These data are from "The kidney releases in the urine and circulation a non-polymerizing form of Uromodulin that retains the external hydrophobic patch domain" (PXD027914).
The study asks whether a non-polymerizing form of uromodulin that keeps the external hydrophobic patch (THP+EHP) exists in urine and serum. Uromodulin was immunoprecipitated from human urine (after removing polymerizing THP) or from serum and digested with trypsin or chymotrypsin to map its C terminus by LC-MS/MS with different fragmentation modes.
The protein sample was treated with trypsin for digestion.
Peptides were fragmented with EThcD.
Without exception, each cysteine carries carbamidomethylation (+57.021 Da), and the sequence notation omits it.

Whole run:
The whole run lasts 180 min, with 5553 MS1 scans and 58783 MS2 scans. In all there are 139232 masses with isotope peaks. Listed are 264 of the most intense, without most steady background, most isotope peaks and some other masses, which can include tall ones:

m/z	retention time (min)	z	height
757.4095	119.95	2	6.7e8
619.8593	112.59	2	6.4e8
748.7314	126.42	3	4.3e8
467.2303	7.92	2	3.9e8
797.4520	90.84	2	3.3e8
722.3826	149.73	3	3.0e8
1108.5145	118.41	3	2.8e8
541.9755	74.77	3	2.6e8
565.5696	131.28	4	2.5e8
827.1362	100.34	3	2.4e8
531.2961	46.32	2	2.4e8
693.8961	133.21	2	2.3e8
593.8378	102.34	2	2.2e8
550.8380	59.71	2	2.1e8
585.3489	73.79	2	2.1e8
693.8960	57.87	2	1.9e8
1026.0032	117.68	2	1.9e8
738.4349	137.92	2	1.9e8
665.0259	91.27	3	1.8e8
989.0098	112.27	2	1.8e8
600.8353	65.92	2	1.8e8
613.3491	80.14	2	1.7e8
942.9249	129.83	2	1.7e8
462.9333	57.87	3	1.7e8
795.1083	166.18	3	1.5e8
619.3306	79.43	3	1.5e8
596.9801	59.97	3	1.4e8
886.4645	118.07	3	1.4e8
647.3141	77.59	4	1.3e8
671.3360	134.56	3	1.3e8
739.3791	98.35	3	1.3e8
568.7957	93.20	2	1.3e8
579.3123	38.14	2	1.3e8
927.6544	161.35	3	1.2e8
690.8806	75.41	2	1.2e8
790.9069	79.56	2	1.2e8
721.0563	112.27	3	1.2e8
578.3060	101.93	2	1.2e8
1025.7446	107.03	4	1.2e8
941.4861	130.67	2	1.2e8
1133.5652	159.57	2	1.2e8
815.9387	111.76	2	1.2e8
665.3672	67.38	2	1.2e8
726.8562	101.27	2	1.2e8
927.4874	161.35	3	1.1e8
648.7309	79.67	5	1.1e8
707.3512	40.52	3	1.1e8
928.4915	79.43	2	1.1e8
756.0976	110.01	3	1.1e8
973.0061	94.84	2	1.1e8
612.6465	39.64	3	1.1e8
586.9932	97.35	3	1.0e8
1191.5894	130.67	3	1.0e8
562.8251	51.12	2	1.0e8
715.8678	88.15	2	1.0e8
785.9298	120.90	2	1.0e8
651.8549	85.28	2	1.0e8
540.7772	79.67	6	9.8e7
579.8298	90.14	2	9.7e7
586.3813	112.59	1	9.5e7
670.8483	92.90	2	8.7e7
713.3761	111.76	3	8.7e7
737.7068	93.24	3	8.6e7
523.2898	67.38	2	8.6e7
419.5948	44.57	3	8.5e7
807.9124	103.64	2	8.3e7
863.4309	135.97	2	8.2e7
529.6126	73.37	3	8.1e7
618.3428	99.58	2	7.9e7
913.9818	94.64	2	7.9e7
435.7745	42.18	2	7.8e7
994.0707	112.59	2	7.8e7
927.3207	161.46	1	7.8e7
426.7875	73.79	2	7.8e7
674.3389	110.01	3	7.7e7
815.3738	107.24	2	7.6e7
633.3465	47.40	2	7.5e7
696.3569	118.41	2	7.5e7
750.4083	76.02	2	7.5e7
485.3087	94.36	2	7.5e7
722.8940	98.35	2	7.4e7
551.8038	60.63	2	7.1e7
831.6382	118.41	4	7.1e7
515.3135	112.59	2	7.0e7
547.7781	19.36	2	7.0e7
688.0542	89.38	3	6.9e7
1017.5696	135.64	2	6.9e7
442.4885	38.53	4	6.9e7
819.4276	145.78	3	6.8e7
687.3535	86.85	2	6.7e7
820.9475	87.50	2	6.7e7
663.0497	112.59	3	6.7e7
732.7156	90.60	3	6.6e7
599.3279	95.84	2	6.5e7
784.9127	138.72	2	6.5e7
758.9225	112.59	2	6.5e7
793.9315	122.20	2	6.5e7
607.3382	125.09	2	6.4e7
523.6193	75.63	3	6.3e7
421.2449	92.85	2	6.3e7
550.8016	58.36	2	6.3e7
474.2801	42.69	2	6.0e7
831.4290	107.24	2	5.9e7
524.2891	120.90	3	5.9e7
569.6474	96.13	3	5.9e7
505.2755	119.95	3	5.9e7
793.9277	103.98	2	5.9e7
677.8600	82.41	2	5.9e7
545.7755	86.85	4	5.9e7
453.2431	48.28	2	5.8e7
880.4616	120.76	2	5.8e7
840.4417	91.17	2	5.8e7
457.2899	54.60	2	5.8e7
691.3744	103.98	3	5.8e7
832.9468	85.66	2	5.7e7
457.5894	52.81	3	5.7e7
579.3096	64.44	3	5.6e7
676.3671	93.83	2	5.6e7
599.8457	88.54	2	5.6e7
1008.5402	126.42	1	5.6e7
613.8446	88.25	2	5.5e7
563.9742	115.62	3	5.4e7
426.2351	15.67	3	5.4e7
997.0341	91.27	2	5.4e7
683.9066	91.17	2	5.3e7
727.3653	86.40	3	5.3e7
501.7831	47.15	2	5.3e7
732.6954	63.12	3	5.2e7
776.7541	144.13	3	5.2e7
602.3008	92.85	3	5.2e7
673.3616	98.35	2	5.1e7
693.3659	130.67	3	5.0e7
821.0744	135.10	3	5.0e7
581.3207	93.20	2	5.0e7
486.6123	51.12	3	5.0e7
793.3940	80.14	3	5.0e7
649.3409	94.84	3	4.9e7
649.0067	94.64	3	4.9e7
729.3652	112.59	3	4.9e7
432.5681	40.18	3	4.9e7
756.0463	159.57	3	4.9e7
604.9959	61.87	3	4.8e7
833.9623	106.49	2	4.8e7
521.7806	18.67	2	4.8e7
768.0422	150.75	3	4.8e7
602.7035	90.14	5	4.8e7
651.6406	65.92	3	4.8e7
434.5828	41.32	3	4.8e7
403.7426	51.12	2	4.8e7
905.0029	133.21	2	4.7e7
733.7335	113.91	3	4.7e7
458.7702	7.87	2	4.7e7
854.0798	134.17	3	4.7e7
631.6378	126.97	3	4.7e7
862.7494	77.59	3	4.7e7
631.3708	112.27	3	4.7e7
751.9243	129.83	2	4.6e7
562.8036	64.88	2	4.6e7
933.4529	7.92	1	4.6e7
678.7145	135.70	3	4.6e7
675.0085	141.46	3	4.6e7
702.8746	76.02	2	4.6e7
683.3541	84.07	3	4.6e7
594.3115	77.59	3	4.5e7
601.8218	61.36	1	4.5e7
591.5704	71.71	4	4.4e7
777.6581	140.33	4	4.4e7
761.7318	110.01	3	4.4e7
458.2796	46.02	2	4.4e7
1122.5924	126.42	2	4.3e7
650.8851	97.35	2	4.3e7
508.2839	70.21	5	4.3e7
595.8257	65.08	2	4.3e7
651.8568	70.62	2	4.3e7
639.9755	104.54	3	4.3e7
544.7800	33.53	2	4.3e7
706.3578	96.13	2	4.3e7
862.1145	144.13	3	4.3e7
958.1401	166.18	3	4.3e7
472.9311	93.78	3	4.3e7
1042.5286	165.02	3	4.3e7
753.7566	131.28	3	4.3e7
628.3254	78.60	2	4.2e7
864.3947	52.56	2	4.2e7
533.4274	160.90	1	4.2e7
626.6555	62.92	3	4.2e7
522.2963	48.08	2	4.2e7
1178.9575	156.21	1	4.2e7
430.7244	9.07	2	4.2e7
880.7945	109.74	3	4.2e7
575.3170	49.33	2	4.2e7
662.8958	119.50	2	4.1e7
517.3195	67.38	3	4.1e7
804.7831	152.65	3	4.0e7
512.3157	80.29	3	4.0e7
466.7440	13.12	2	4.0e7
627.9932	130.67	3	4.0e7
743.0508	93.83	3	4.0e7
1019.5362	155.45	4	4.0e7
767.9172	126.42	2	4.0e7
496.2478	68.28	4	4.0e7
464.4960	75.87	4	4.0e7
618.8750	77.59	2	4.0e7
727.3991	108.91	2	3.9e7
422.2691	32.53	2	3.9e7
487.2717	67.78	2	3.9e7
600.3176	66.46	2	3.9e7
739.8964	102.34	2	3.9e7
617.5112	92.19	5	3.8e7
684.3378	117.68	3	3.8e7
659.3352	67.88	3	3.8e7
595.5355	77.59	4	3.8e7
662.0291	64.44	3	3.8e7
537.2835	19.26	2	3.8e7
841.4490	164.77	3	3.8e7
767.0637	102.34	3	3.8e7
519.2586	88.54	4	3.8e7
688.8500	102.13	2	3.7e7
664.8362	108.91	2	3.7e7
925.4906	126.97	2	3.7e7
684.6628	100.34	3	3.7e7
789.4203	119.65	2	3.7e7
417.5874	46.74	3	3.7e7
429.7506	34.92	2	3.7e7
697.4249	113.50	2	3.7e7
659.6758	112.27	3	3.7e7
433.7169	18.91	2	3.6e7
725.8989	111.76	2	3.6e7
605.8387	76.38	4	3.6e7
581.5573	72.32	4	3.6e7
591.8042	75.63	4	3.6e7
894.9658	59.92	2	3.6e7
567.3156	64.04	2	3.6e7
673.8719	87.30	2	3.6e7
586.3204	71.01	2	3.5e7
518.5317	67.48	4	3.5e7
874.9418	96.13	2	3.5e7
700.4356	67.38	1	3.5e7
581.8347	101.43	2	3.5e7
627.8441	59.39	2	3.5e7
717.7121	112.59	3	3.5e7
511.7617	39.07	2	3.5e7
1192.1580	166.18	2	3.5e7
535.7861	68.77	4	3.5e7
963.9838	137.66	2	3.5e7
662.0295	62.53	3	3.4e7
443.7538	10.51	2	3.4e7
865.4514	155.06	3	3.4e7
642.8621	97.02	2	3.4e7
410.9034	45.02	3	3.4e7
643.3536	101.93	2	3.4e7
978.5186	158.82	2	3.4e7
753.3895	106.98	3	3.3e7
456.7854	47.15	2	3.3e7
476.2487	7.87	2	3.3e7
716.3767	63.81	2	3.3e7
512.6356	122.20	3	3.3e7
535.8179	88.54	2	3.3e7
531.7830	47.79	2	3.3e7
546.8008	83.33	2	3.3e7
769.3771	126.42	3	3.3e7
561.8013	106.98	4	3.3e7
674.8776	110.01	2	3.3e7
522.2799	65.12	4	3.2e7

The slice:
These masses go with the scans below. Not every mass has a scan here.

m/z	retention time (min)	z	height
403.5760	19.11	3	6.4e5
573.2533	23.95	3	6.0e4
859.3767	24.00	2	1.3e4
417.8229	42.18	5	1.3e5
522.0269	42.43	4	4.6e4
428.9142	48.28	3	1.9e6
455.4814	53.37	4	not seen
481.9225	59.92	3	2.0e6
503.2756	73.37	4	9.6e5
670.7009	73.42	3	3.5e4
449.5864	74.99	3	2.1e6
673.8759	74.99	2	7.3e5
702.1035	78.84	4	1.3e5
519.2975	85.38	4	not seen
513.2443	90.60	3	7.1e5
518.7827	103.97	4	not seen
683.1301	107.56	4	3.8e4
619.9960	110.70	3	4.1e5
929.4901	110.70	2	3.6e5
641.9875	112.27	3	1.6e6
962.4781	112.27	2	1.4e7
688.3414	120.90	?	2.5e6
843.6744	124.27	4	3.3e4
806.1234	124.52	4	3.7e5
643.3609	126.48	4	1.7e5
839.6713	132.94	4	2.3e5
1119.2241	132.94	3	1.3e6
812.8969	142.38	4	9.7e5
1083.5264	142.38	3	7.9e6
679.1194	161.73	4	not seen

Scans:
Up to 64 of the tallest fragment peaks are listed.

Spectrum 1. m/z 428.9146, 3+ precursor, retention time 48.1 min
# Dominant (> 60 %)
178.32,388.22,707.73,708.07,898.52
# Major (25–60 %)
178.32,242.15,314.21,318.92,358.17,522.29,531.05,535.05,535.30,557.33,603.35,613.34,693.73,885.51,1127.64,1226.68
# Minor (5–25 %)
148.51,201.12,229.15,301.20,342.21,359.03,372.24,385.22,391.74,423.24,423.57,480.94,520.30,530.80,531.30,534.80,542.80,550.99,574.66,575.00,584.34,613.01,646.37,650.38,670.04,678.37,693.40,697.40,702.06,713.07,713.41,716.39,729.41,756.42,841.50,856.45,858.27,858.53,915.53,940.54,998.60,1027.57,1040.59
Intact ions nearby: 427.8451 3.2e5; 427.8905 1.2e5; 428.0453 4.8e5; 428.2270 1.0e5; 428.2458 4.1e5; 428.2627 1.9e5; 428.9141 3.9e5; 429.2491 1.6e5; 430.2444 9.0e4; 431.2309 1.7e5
Ions assigned:
* 242.15 = b2
* 388.22 = c3
* 423.24 = precursor-NH3^3+
* 423.57 = precursor-NH3^3+ M+1
* 522.29 = y8^2+
* 557.33 = z4
* 729.41 = c6
* 885.51 = c7
* 898.52 = z7
* 998.60 = c8
* 1027.57 = z8
* 1127.64 = c9
Candidate: LQEEIVRLER
Confidence: probable

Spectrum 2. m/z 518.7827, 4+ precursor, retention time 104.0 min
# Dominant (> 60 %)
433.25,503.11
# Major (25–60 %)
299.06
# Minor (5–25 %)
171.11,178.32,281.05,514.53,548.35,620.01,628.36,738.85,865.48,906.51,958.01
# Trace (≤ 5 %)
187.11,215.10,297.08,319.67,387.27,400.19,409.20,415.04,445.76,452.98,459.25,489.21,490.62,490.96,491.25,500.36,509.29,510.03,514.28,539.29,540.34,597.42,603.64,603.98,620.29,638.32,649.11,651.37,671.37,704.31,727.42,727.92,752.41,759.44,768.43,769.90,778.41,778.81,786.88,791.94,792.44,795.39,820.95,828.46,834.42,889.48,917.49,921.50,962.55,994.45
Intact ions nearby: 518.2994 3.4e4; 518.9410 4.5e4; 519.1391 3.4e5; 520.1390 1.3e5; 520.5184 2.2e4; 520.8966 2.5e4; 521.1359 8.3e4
Ions assigned:
* 187.11 = a2
* 215.10 = b2
* 387.27 = y3
* 490.62 = y13^3+
* 490.96 = y13^3+ M+1
* 491.25 = c5
* 500.36 = y4
* 514.28 = precursor-H2O^4+
* 514.53 = precursor-NH3^4+
* 540.34 = z10^2+
* 548.35 = y10^2+
* 597.42 = z5
* 620.01 = y17^3+
* 620.29 = c6
* 628.36 = y11^2+
* 704.31 = b7
* 727.42 = z13^2+
* 727.92 = z13^2+ M+1
* 738.85 = c14^2+
* 786.88 = b15^2+
* 791.94 = z14^2+
* 792.44 = z14^2+ M+1
* 795.39 = c15^2+
* 828.46 = y15^2+
* 834.42 = c8
* 921.50 = z17^2+
* 958.01 = c18^2+
* 994.45 = c9
Candidate: DVTTGETLCDAAKPIILVR
Confidence: secure

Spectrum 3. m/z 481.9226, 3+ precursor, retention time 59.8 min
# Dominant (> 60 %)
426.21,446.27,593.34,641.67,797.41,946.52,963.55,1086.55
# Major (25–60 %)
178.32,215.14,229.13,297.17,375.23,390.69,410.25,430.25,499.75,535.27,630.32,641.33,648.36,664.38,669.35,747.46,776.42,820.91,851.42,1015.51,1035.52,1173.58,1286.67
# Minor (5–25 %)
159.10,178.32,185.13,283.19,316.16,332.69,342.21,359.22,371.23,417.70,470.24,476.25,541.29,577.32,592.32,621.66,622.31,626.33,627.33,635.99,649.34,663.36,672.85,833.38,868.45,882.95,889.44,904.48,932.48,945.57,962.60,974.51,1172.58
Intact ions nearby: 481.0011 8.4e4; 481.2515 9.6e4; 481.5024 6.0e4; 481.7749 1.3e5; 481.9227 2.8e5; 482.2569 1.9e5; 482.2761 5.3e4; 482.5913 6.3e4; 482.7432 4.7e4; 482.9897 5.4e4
Ions assigned:
* 159.10 = z1
* 185.13 = b2
* 297.17 = y5^2+
* 332.69 = y6^2+
* 359.22 = z3
* 375.23 = y3
* 390.69 = b7^2+
* 410.25 = c4
* 417.70 = b8-NH3^2+
* 426.21 = b8^2+
* 430.25 = z4
* 446.27 = y4
* 476.25 = precursor-NH3^3+
* 499.75 = b9^2+
* 535.27 = b10^2+
* 541.29 = c5
* 577.32 = z5
* 593.34 = y5
* 622.31 = z11^2+
* 630.32 = y11^2+
* 648.36 = z6
* 664.38 = y6
* 669.35 = c6
* 776.42 = z7
* 797.41 = c7
* 851.42 = b8
* 868.45 = c8
* 904.48 = z8
* 1015.51 = c9
* 1035.52 = z9
* 1086.55 = c10
* 1172.58 = z10
* 1173.58 = c11
* 1286.67 = c12
Candidate: ALAHMQQAFASLR
Confidence: secure

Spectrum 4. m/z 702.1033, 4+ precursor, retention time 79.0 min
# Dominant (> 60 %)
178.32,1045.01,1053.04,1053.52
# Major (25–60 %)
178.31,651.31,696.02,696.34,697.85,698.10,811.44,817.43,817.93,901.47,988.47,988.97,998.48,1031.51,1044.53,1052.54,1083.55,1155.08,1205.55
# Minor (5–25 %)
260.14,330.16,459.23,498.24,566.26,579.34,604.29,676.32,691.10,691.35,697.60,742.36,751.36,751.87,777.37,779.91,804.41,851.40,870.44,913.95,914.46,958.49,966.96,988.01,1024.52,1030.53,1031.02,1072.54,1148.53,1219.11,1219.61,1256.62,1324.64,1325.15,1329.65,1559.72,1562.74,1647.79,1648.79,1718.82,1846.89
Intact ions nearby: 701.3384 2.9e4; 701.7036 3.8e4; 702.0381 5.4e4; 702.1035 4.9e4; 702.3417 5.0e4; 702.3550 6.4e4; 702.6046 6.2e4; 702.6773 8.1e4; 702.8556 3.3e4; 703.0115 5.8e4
Ions assigned:
* 498.24 = c4
* 604.29 = z16^3+
* 697.60 = precursor-H2O^4+
* 697.85 = precursor-NH3^4+
* 698.10 = precursor-NH3^4+ M+1
* 811.44 = c7
* 870.44 = y15^2+
* 913.95 = y16^2+
* 998.48 = z18^2+
* 1083.55 = c10
* 1155.08 = z21^2+
* 1219.11 = z22^2+
* 1219.61 = z22^2+ M+1
* 1324.64 = c24^2+
* 1325.15 = c24^2+ M+1
* 1559.72 = c14
Candidate: QSHQIISNASCTTNCLAPVAQVLHR
Confidence: probable

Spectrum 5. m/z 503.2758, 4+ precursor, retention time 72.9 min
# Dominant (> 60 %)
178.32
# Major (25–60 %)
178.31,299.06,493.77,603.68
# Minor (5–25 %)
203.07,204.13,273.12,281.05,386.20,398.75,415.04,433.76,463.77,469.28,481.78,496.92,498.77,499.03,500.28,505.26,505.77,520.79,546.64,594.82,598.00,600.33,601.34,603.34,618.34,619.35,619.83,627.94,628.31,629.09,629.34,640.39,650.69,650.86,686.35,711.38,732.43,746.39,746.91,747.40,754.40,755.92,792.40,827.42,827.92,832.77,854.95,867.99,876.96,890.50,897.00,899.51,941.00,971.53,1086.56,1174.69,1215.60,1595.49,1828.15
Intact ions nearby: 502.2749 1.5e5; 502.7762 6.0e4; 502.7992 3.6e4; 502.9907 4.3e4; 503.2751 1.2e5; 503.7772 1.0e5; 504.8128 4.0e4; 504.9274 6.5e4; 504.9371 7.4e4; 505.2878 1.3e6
Ions assigned:
* 203.07 = b2
* 398.75 = z7^2+
* 498.77 = precursor-H2O^4+
* 499.03 = precursor-H2O^4+ M+1
* 520.79 = z9^2+
* 546.64 = y14^3+
* 598.00 = z16^3+
* 603.34 = y16^3+
* 603.68 = y16^3+ M+1
* 640.39 = z6
* 650.86 = z11^2+
* 686.35 = c12^2+
* 711.38 = c7
* 827.42 = c15^2+
* 827.92 = c15^2+ M+1
* 867.99 = z15^2+
* 876.96 = c16^2+
* 941.00 = c17^2+
* 971.53 = c9
* 1086.56 = c10
* 1215.60 = c11
Candidate: DSGIIAHLFDERNPAVKK
Confidence: secure

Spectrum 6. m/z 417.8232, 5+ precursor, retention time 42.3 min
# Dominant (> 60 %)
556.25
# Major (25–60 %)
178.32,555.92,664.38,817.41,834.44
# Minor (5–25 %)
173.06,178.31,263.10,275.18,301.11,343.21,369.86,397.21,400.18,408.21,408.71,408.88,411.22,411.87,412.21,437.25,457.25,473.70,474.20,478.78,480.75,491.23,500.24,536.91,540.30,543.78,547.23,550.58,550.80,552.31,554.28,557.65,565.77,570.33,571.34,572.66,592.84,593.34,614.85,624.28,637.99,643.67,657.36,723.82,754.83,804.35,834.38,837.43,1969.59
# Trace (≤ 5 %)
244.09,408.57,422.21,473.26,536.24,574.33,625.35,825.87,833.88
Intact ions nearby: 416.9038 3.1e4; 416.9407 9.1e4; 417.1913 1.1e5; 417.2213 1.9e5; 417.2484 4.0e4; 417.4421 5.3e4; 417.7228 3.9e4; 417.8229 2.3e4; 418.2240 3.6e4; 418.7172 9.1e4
Ions assigned:
* 275.18 = c2
* 473.26 = z4
* 478.78 = c8^2+
* 500.24 = z12^3+
* 565.77 = z9^2+
* 592.84 = c10^2+
* 643.67 = y16^3+
* 657.36 = c11^2+
Candidate: RTLSLRPDDLEHYKGER
Confidence: probable

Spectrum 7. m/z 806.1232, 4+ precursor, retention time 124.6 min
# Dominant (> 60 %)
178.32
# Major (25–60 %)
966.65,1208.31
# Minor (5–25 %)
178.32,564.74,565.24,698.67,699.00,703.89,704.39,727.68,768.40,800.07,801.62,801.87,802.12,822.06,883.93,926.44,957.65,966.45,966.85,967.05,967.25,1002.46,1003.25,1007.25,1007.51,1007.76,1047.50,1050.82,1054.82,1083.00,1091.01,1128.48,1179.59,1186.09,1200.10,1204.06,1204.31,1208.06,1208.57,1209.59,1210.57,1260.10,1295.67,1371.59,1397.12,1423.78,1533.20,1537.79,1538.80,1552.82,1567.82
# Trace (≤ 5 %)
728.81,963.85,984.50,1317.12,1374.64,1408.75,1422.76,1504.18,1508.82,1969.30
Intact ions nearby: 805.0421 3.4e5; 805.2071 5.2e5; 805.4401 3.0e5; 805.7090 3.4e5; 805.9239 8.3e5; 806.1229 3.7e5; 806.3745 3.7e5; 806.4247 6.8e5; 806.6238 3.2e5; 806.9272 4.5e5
Ions assigned:
* 698.67 = y18^3+
* 699.00 = y18^3+ M+1
* 727.68 = y19^3+
* 801.62 = precursor-H2O^4+
* 801.87 = precursor-NH3^4+
* 802.12 = precursor-NH3^4+ M+1
* 822.06 = y22^3+
* 883.93 = y15^2+
* 926.44 = z16^2+
* 1002.46 = z28^3+
* 1047.50 = y18^2+
* 1050.82 = y29^3+
* 1083.00 = z19^2+
* 1091.01 = y19^2+
* 1128.48 = b12
* 1260.10 = z23^2+
* 1317.12 = z24^2+
* 1371.59 = c14
* 1374.64 = z25^2+
* 1397.12 = c27^2+
Candidate: AEDAADNAPSVSPETPVADALELMDEHDRR
Confidence: probable

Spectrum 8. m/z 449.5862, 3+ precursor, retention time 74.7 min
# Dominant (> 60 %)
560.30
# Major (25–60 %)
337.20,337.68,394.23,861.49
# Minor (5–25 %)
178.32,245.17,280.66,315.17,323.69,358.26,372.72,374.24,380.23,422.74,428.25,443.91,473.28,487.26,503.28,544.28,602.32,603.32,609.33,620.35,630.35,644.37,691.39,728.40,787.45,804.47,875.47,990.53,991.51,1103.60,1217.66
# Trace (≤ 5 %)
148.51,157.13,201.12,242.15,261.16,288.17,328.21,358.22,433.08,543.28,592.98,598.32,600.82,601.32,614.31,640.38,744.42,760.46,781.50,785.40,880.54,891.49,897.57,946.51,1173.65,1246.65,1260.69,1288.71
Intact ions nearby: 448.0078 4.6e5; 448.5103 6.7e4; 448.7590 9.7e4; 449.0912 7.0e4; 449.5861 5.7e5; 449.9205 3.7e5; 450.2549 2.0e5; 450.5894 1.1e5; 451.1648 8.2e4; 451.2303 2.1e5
Ions assigned:
* 242.15 = internal ALG
* 245.17 = c2
* 261.16 = y2
* 280.66 = y5^2+
* 337.20 = y6^2+
* 337.68 = b6^2+
* 358.22 = z3
* 358.26 = c3
* 372.72 = y7^2+
* 374.24 = y3
* 394.23 = b7^2+
* 422.74 = b8^2+
* 443.91 = precursor-NH3^3+
* 473.28 = c4
* 487.26 = z4
* 503.28 = y4
* 543.28 = y5-NH3
* 544.28 = z5
* 560.30 = y5
* 600.82 = b11^2+
* 603.32 = b5
* 609.33 = c11^2+
* 620.35 = c5
* 630.35 = z11^2+
* 691.39 = c6
* 728.40 = z7
* 744.42 = y7
* 787.45 = b7
* 804.47 = c7
* 861.49 = c8
* 875.47 = z8
* 891.49 = y8
* 990.53 = c9
* 991.51 = z9+H
* 1217.66 = c11
* 1260.69 = z11+H
Candidate: ARLDFALGELNK
Confidence: secure

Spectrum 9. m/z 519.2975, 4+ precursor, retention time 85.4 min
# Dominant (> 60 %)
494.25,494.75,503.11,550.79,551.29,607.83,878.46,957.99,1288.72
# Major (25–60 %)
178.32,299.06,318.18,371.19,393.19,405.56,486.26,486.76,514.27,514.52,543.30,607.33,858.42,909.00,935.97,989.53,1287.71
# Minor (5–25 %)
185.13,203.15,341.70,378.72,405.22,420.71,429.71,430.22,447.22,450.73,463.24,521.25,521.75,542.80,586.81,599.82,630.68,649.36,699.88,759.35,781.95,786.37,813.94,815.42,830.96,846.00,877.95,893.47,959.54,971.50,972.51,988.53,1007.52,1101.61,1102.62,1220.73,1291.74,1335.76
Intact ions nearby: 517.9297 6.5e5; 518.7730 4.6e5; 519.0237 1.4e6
Ions assigned:
* 185.13 = b2
* 378.72 = y6^2+
* 543.30 = y9^2+
* 599.82 = z10^2+
* 630.68 = y17^3+
* 781.95 = c15^2+
* 830.96 = z14^2+
* 846.00 = c16^2+
* 909.00 = z16^2+
* 1220.73 = c12
* 1335.76 = c13
Candidate: LAGGVLLVHETLDQVKEPR
Confidence: secure

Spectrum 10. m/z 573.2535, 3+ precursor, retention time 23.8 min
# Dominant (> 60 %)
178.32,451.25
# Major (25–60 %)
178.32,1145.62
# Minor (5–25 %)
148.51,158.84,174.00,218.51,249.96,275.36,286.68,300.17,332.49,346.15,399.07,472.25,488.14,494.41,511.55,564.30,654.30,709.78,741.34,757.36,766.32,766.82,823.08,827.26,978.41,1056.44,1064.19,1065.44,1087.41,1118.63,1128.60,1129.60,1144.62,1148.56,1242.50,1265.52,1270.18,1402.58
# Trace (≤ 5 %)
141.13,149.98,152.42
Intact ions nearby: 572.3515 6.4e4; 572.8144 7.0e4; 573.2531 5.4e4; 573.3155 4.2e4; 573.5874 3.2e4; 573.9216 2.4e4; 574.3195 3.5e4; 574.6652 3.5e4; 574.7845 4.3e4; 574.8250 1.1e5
Ions assigned:
* 654.30 = z6
* 709.78 = y13^2+
* 741.34 = z7
* 757.36 = y7
* 766.32 = y14^2+
* 766.82 = y14^2+ M+1
* 978.41 = c9
* 1056.44 = z10
* 1065.44 = c10
* 1242.50 = z12
* 1265.52 = c12
* 1402.58 = c13
Candidate: SVLCADEGESAEHSAR
Confidence: secure

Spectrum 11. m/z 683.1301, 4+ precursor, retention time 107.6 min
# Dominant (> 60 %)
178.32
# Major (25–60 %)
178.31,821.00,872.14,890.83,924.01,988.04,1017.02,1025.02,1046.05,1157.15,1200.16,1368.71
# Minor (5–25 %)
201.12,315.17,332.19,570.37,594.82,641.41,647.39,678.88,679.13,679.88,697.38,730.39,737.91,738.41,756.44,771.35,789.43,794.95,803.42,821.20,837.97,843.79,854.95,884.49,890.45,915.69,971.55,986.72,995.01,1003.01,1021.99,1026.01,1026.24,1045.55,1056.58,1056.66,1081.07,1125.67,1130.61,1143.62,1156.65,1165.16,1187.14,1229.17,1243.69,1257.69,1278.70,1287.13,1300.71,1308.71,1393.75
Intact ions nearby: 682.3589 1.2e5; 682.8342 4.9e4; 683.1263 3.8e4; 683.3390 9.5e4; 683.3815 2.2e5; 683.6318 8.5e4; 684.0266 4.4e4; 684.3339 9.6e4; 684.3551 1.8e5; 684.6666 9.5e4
Ions assigned:
* 201.12 = b2
* 315.17 = b4
* 332.19 = c4
* 570.37 = z5
* 641.41 = z6
* 678.88 = precursor-NH3^4+
* 679.13 = precursor-NH3^4+ M+1
* 697.38 = c14^2+
* 737.91 = z13^2+
* 738.41 = z13^2+ M+1
* 756.44 = z7
* 789.43 = c8
* 803.42 = c16^2+
* 837.97 = z15^2+
* 843.79 = y24^3+
* 872.14 = z25^3+
* 884.49 = z8
* 924.01 = c18^2+
* 971.55 = z18^2+
* 988.04 = c19^2+
* 1045.55 = c20^2+
* 1046.05 = c20^2+ M+1
* 1056.58 = c11
* 1081.07 = c21^2+
* 1125.67 = z10
* 1130.61 = c22^2+
* 1143.62 = c12
* 1156.65 = z21^2+
* 1157.15 = z21^2+ M+1
* 1187.14 = c23^2+
* 1200.16 = z22^2+
* 1243.69 = c24^2+
* 1300.71 = c25^2+
* 1393.75 = c14
Candidate: VTGGSAWIVPASLHDPIKQDAVILNK
Confidence: secure

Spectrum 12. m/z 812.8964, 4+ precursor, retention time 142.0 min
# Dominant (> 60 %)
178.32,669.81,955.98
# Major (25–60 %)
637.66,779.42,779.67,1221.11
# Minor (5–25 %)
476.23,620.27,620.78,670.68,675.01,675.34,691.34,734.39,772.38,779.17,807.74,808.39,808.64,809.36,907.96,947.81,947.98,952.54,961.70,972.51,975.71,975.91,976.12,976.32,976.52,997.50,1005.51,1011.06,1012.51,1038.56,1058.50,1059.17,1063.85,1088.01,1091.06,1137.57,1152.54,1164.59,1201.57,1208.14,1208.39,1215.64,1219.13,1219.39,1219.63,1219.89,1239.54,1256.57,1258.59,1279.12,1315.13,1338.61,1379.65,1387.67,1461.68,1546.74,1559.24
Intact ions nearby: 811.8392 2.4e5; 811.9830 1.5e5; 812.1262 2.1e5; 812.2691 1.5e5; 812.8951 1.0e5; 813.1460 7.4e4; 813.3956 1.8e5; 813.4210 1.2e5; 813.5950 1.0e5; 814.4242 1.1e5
Ions assigned:
* 476.23 = c4
* 637.66 = y17^3+
* 670.68 = y18^3+
* 734.39 = z6
* 808.39 = precursor-H2O^4+
* 808.64 = precursor-H2O^4+ M+1
* 809.36 = c7
* 947.98 = z17^2+
* 955.98 = y17^2+
* 997.50 = z18^2+
* 1005.51 = y18^2+
* 1088.01 = c20^2+
* 1201.57 = c22^2+
* 1221.11 = z22^2+
* 1239.54 = b11
* 1256.57 = c11
* 1258.59 = c23^2+
* 1315.13 = c24^2+
* 1338.61 = b12
* 1379.65 = c25^2+
* 1387.67 = z25^2+
Candidate: WGQSAFDNFSVVPPGTGICHQVNLEYLGR
Confidence: probable

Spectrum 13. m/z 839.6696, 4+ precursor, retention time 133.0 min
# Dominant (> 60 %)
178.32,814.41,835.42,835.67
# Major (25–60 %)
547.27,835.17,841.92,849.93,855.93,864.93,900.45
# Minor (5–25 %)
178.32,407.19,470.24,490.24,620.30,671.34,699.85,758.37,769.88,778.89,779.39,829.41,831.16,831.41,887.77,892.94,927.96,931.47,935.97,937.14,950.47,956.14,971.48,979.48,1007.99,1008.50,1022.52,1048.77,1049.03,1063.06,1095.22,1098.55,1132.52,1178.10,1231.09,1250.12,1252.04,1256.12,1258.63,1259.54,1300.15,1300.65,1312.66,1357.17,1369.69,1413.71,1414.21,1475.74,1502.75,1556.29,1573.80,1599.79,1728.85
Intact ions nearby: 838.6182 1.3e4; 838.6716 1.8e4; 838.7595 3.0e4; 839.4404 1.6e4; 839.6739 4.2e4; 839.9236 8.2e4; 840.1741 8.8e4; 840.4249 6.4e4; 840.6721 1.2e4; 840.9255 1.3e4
Ions assigned:
* 407.19 = c3
* 490.24 = y4
* 547.27 = y5
* 620.30 = c5
* 758.37 = z7
* 814.41 = y16^2+
* 835.17 = precursor-H2O^4+
* 835.42 = precursor-NH3^4+
* 835.67 = precursor-NH3^4+ M+1
* 841.92 = z17^2+
* 849.93 = y17^2+
* 900.45 = y18^2+
* 927.96 = z19^2+
* 935.97 = y19^2+
* 971.48 = z20^2+
* 979.48 = y20^2+
* 1007.99 = y21^2+
* 1008.50 = y21^2+ M+1
* 1132.52 = z11
* 1475.74 = z30^2+
* 1502.75 = c14
* 1573.80 = c15
* 1728.85 = b17
Candidate: EYPNVNIQIQAAGSATAPPALTEGTSNLGPMSR
Confidence: probable

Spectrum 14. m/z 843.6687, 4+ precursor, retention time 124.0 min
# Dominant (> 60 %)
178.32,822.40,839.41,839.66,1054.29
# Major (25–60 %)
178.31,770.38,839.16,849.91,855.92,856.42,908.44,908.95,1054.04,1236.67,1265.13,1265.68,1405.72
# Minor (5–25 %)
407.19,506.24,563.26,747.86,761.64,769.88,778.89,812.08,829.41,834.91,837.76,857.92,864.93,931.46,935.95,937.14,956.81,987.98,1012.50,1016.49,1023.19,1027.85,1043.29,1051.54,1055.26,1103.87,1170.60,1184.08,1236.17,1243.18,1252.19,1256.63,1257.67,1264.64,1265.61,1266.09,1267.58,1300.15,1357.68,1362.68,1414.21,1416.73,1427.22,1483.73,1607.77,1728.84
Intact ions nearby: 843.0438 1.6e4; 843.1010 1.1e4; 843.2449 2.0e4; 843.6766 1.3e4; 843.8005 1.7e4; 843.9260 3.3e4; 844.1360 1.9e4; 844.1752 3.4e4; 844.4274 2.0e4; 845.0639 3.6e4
Relative to scan 13, the neutral mass is about 16.00 Da heavier. Recurring here: scan 13's b17 and c3. Shifted by that mass, divided by the ion's charge: scan 13's y4 to 506.24, y5 to 563.26, y16^2+ to 822.40, y17^2+ to 857.92, y18^2+ to 908.44.
Ions assigned:
* 407.19 = c3
* 506.24 = y4
* 563.26 = y5
* 822.40 = y16^2+
* 839.16 = precursor-H2O^4+
* 839.41 = precursor-NH3^4+
* 839.66 = precursor-NH3^4+ M+1
* 849.91 = z17^2+
* 857.92 = y17^2+
* 908.44 = y18^2+
* 908.95 = y18^2+ M+1
* 935.95 = z19^2+
* 1483.73 = z30^2+
* 1728.84 = b17
Candidate: EYPNVNIQIQAAGSATAPPALTEGTSNLGPM[Oxidation]SR
Confidence: uncertain

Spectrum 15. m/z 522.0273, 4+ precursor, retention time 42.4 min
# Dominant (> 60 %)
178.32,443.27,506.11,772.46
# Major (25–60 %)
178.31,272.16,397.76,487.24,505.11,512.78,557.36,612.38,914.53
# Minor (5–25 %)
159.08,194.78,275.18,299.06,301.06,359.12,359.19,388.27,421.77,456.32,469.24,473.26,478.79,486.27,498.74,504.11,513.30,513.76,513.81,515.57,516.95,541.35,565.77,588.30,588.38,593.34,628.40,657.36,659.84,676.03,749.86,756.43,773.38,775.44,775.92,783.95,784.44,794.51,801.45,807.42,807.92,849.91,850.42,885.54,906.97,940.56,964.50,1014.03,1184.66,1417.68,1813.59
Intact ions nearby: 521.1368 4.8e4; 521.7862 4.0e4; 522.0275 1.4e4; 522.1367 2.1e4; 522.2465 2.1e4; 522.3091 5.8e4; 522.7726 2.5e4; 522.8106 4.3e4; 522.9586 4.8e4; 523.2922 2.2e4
Same neutral mass as scan 6, at another charge and at about the same time. Shared peaks include that scan's c2, c8^2+, c11^2+, z4 and z9^2+.
Ions assigned:
* 275.18 = c2
* 388.27 = c3
* 473.26 = z4
* 478.79 = c8^2+
* 565.77 = z9^2+
* 588.38 = c5
* 657.36 = c11^2+
* 749.86 = z12^2+
* 773.38 = z6
* 807.42 = c13^2+
* 807.92 = c13^2+ M+1
* 849.91 = z14^2+
* 850.42 = z14^2+ M+1
* 964.50 = c16^2+
* 1184.66 = c10
Candidate: RTLSLRPDDLEHYKGER
Confidence: probable
Looks chimeric with: SAISGATPVLK (2+), giving b2 159.08, b3 272.16, b4 359.19, y4 456.32, y5 557.36, b7 588.30, y6 628.40, y8 772.46, y9 885.54

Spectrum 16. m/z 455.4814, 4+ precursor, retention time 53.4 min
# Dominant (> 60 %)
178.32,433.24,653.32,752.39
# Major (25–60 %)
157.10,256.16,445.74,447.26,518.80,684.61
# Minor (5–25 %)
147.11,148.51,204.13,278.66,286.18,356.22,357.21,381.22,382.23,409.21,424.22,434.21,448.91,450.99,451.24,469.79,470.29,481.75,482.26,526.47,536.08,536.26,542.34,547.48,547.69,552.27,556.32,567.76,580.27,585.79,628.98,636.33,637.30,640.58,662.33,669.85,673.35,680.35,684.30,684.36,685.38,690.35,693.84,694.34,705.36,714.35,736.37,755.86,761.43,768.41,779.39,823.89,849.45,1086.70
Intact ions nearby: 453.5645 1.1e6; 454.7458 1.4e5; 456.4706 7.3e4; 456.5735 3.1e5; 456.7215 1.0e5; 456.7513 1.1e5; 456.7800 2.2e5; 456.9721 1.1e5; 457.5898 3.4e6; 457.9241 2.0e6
Ions assigned:
* 382.23 = c3
* 451.24 = z4+H
* 585.79 = c10^2+
* 662.33 = z12^2+
* 714.35 = c13^2+
* 768.41 = c7
* 779.39 = z7
* 823.89 = z15^2+
Candidate: RHADLASCLESLGHPR
Confidence: probable

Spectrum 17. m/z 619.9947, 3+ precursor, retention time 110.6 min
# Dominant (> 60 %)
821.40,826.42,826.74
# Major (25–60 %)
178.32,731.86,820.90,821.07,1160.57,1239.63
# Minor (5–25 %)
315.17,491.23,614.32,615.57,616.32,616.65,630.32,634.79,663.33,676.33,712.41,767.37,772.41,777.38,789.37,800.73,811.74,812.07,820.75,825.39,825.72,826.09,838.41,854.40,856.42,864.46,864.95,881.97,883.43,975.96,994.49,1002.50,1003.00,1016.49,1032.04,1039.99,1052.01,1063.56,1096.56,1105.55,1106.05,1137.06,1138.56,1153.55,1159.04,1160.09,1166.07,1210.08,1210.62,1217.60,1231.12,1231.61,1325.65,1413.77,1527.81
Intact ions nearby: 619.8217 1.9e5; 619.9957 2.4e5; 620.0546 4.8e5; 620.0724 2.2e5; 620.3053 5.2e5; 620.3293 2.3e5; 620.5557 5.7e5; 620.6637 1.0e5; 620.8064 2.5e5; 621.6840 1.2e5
Ions assigned:
* 315.17 = b3
* 614.32 = precursor-NH3^3+
* 676.33 = y6
* 772.41 = y14^2+
* 864.46 = z16^2+
* 864.95 = z16^2+ M+1
* 1413.77 = c13
* 1527.81 = c14
Candidate: NSLPPVVYQALVDNSNK
Confidence: probable

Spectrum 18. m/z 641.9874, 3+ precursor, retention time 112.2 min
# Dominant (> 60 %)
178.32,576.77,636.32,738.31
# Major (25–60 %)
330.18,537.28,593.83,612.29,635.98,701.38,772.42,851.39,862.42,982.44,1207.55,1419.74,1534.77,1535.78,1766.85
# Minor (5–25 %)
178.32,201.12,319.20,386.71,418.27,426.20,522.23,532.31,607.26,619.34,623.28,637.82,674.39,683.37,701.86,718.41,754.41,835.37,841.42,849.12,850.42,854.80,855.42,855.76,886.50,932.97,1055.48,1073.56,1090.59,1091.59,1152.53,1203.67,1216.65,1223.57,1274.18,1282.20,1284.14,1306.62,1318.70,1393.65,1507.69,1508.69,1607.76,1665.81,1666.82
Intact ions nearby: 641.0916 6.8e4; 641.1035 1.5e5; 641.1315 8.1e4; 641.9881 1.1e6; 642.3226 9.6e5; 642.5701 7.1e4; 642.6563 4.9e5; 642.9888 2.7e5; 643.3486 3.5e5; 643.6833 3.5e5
Ions assigned:
* 201.12 = b2
* 319.20 = c3
* 418.27 = c4
* 426.20 = y7^2+
* 522.23 = y4
* 532.31 = c5
* 576.77 = y10^2+
* 607.26 = z5
* 612.29 = y11^2+
* 619.34 = c6
* 623.28 = y5
* 635.98 = precursor-H2O^3+
* 636.32 = precursor-NH3^3+
* 683.37 = b7-H2O
* 701.38 = b7
* 718.41 = c7
* 738.31 = y6
* 754.41 = b8-H2O
* 772.42 = b8
* 835.37 = z7
* 851.39 = y7
* 862.42 = y16^2+
* 886.50 = c9
* 982.44 = z8
* 1055.48 = y9
* 1073.56 = b11
* 1090.59 = c11
* 1091.59 = c11 M+1
* 1152.53 = y10
* 1203.67 = c12
* 1207.55 = z11
* 1223.57 = y11
* 1306.62 = z12
* 1318.70 = c13
* 1393.65 = z13
* 1419.74 = c14
* 1507.69 = z14
* 1508.69 = z14+H
* 1534.77 = c15
* 1535.78 = c15 M+1
* 1607.76 = z15+H
* 1665.81 = c16
* 1666.82 = c16 M+1
* 1766.85 = c17
Candidate: SITVNSVAPGFIDTDMTR
Confidence: secure

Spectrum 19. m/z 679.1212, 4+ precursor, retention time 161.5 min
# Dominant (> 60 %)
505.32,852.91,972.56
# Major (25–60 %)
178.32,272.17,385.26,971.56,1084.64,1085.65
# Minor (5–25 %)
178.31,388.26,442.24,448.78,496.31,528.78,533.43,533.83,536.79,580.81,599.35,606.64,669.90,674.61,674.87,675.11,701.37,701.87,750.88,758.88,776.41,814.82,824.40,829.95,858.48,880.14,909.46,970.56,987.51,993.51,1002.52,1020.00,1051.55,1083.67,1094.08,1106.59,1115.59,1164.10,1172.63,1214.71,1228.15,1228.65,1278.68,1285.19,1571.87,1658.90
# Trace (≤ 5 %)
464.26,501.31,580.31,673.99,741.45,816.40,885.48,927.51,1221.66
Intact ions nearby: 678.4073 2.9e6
Ions assigned:
* 388.26 = c3
* 448.78 = b8^2+
* 464.26 = z8^2+
* 496.31 = b9-H2O^2+
* 501.31 = y4
* 505.32 = b9^2+
* 528.78 = z9^2+
* 533.83 = b10^2+
* 536.79 = y9^2+
* 580.31 = y10^2+
* 580.81 = y10^2+ M+1
* 606.64 = y16^3+
* 674.61 = precursor-H2O^4+
* 674.87 = precursor-NH3^4+
* 675.11 = precursor-NH3^4+ M+1
* 701.37 = y12^2+
* 701.87 = y12^2+ M+1
* 741.45 = z6
* 750.88 = z13^2+
* 758.88 = y13^2+
* 776.41 = z21^3+
* 816.40 = z14^2+
* 824.40 = y14^2+
* 829.95 = c15^2+
* 852.91 = y15^2+
* 909.46 = y16^2+
* 927.51 = z8
* 987.51 = c18^2+
* 993.51 = z18^2+
* 1051.55 = c19^2+
* 1106.59 = z20^2+
* 1115.59 = c20^2+
* 1164.10 = z21^2+
* 1214.71 = c11
* 1221.66 = c22^2+
* 1228.15 = z22^2+
* 1228.65 = z22^2+ M+1
* 1278.68 = c23^2+
* 1571.87 = c14
* 1658.90 = c15
Candidate: ELKDIIAILGMDELSEADKQLVNR
Confidence: probable

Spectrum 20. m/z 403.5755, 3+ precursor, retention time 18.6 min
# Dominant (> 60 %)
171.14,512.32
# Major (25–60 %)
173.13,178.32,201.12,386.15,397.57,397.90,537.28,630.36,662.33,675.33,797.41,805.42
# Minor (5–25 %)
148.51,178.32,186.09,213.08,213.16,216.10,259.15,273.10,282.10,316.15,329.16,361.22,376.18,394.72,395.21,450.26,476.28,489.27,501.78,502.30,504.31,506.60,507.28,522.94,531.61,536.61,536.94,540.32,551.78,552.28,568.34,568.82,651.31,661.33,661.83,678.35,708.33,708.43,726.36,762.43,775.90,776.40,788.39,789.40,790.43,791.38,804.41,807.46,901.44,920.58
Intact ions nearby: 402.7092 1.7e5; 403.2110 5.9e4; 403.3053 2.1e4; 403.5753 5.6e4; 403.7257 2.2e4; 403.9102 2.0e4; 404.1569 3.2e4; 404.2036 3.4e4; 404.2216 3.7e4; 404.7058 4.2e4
Ions assigned:
* 186.09 = b2
* 397.57 = precursor-H2O^3+
* 397.90 = precursor-NH3^3+
* 502.30 = c5
* 504.31 = z9^2+
* 512.32 = y9^2+
* 540.32 = c10^2+
* 568.34 = z10^2+
* 630.36 = c6
* 708.43 = z6
* 920.58 = z8
Candidate: GQSLVQRPPVK
Confidence: secure

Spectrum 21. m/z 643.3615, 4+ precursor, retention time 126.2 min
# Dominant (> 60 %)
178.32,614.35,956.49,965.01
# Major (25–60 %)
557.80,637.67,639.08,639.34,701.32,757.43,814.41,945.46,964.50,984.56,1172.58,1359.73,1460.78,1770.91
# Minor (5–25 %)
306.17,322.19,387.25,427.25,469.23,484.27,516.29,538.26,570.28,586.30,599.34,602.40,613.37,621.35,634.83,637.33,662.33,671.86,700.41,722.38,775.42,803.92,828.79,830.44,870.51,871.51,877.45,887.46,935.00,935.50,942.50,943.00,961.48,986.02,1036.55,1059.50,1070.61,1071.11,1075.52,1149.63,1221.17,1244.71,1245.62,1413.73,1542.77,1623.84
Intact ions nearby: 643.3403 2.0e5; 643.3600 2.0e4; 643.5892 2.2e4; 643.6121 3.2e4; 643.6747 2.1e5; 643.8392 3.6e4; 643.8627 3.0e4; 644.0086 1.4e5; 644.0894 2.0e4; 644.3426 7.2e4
Ions assigned:
* 427.25 = b13^3+
* 599.34 = b18^3+
* 602.40 = c6
* 613.37 = c12^2+
* 662.33 = y6
* 775.42 = y7
* 830.44 = z8
* 871.51 = c17^2+
* 887.46 = z17^2+
* 935.00 = y18-H2O^2+
* 935.50 = y18-H2O^2+ M+1
* 1070.61 = c21^2+
* 1071.11 = c21^2+ M+1
* 1149.63 = z22^2+
* 1221.17 = c24^2+
Candidate: AKGSLKVPADIQAFALNALDVEATK
Confidence: probable

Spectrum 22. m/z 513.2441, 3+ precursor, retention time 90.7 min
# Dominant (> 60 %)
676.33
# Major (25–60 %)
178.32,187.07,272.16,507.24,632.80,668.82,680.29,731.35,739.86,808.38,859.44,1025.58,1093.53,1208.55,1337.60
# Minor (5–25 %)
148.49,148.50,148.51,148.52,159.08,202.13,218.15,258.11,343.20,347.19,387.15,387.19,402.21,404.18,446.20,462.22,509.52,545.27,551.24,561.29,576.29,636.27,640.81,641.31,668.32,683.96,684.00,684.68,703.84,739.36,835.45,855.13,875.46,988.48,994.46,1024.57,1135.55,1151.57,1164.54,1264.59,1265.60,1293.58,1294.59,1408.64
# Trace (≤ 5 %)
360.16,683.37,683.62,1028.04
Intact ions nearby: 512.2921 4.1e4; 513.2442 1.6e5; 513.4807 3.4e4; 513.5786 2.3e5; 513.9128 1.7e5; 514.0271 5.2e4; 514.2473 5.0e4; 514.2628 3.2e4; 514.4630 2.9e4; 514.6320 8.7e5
Ions assigned:
* 159.08 = a2
* 187.07 = b2
* 202.13 = z2
* 218.15 = y2
* 258.11 = b3
* 347.19 = y3
* 387.15 = b4
* 404.18 = c4
* 446.20 = z4
* 462.22 = y4
* 507.24 = precursor-H2O^3+
* 545.27 = z5
* 551.24 = c5
* 561.29 = y5
* 576.29 = y9^2+
* 632.80 = z10^2+
* 640.81 = y10^2+
* 641.31 = y10^2+ M+1
* 668.32 = z11^2+
* 668.82 = z11^2+ M+1
* 676.33 = y11^2+
* 680.29 = c6
* 703.84 = z12^2+
* 731.35 = z6
* 808.38 = c7
* 859.44 = z7
* 875.46 = y7
* 988.48 = z8
* 994.46 = c8
* 1093.53 = c9
* 1135.55 = z9
* 1151.57 = y9
* 1208.55 = c10
* 1264.59 = z10
* 1265.60 = z10+H
* 1337.60 = c11
* 1408.64 = c12
Candidate: DAAEFEKWVDEAK
Confidence: secure

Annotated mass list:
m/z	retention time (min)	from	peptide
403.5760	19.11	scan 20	GQSLVQRPPVK
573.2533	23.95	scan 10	SVLCADEGESAEHSAR
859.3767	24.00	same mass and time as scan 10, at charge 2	SVLCADEGESAEHSAR
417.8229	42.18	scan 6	RTLSLRPDDLEHYKGER
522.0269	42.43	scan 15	RTLSLRPDDLEHYKGER
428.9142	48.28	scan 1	LQEEIVRLER
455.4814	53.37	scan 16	RHADLASCLESLGHPR
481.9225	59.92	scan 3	ALAHMQQAFASLR
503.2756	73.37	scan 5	DSGIIAHLFDERNPAVKK
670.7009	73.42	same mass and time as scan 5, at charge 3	DSGIIAHLFDERNPAVKK
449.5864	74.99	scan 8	ARLDFALGELNK
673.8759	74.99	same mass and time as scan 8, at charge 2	ARLDFALGELNK
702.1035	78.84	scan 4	QSHQIISNASCTTNCLAPVAQVLHR
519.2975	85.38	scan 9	LAGGVLLVHETLDQVKEPR
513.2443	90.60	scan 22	DAAEFEKWVDEAK
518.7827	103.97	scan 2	DVTTGETLCDAAKPIILVR
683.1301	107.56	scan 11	VTGGSAWIVPASLHDPIKQDAVILNK
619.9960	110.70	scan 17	NSLPPVVYQALVDNSNK
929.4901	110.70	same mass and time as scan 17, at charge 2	NSLPPVVYQALVDNSNK
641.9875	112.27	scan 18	SITVNSVAPGFIDTDMTR
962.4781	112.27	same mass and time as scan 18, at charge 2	SITVNSVAPGFIDTDMTR
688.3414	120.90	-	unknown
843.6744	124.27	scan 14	EYPNVNIQIQAAGSATAPPALTEGTSNLGPM[Oxidation]SR (uncertain)
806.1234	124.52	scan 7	AEDAADNAPSVSPETPVADALELMDEHDRR
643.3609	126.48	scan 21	AKGSLKVPADIQAFALNALDVEATK
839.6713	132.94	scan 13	EYPNVNIQIQAAGSATAPPALTEGTSNLGPMSR
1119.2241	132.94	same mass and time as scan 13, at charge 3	EYPNVNIQIQAAGSATAPPALTEGTSNLGPMSR
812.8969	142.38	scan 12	WGQSAFDNFSVVPPGTGICHQVNLEYLGR
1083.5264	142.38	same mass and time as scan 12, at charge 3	WGQSAFDNFSVVPPGTGICHQVNLEYLGR
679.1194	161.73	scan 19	ELKDIIAILGMDELSEADKQLVNR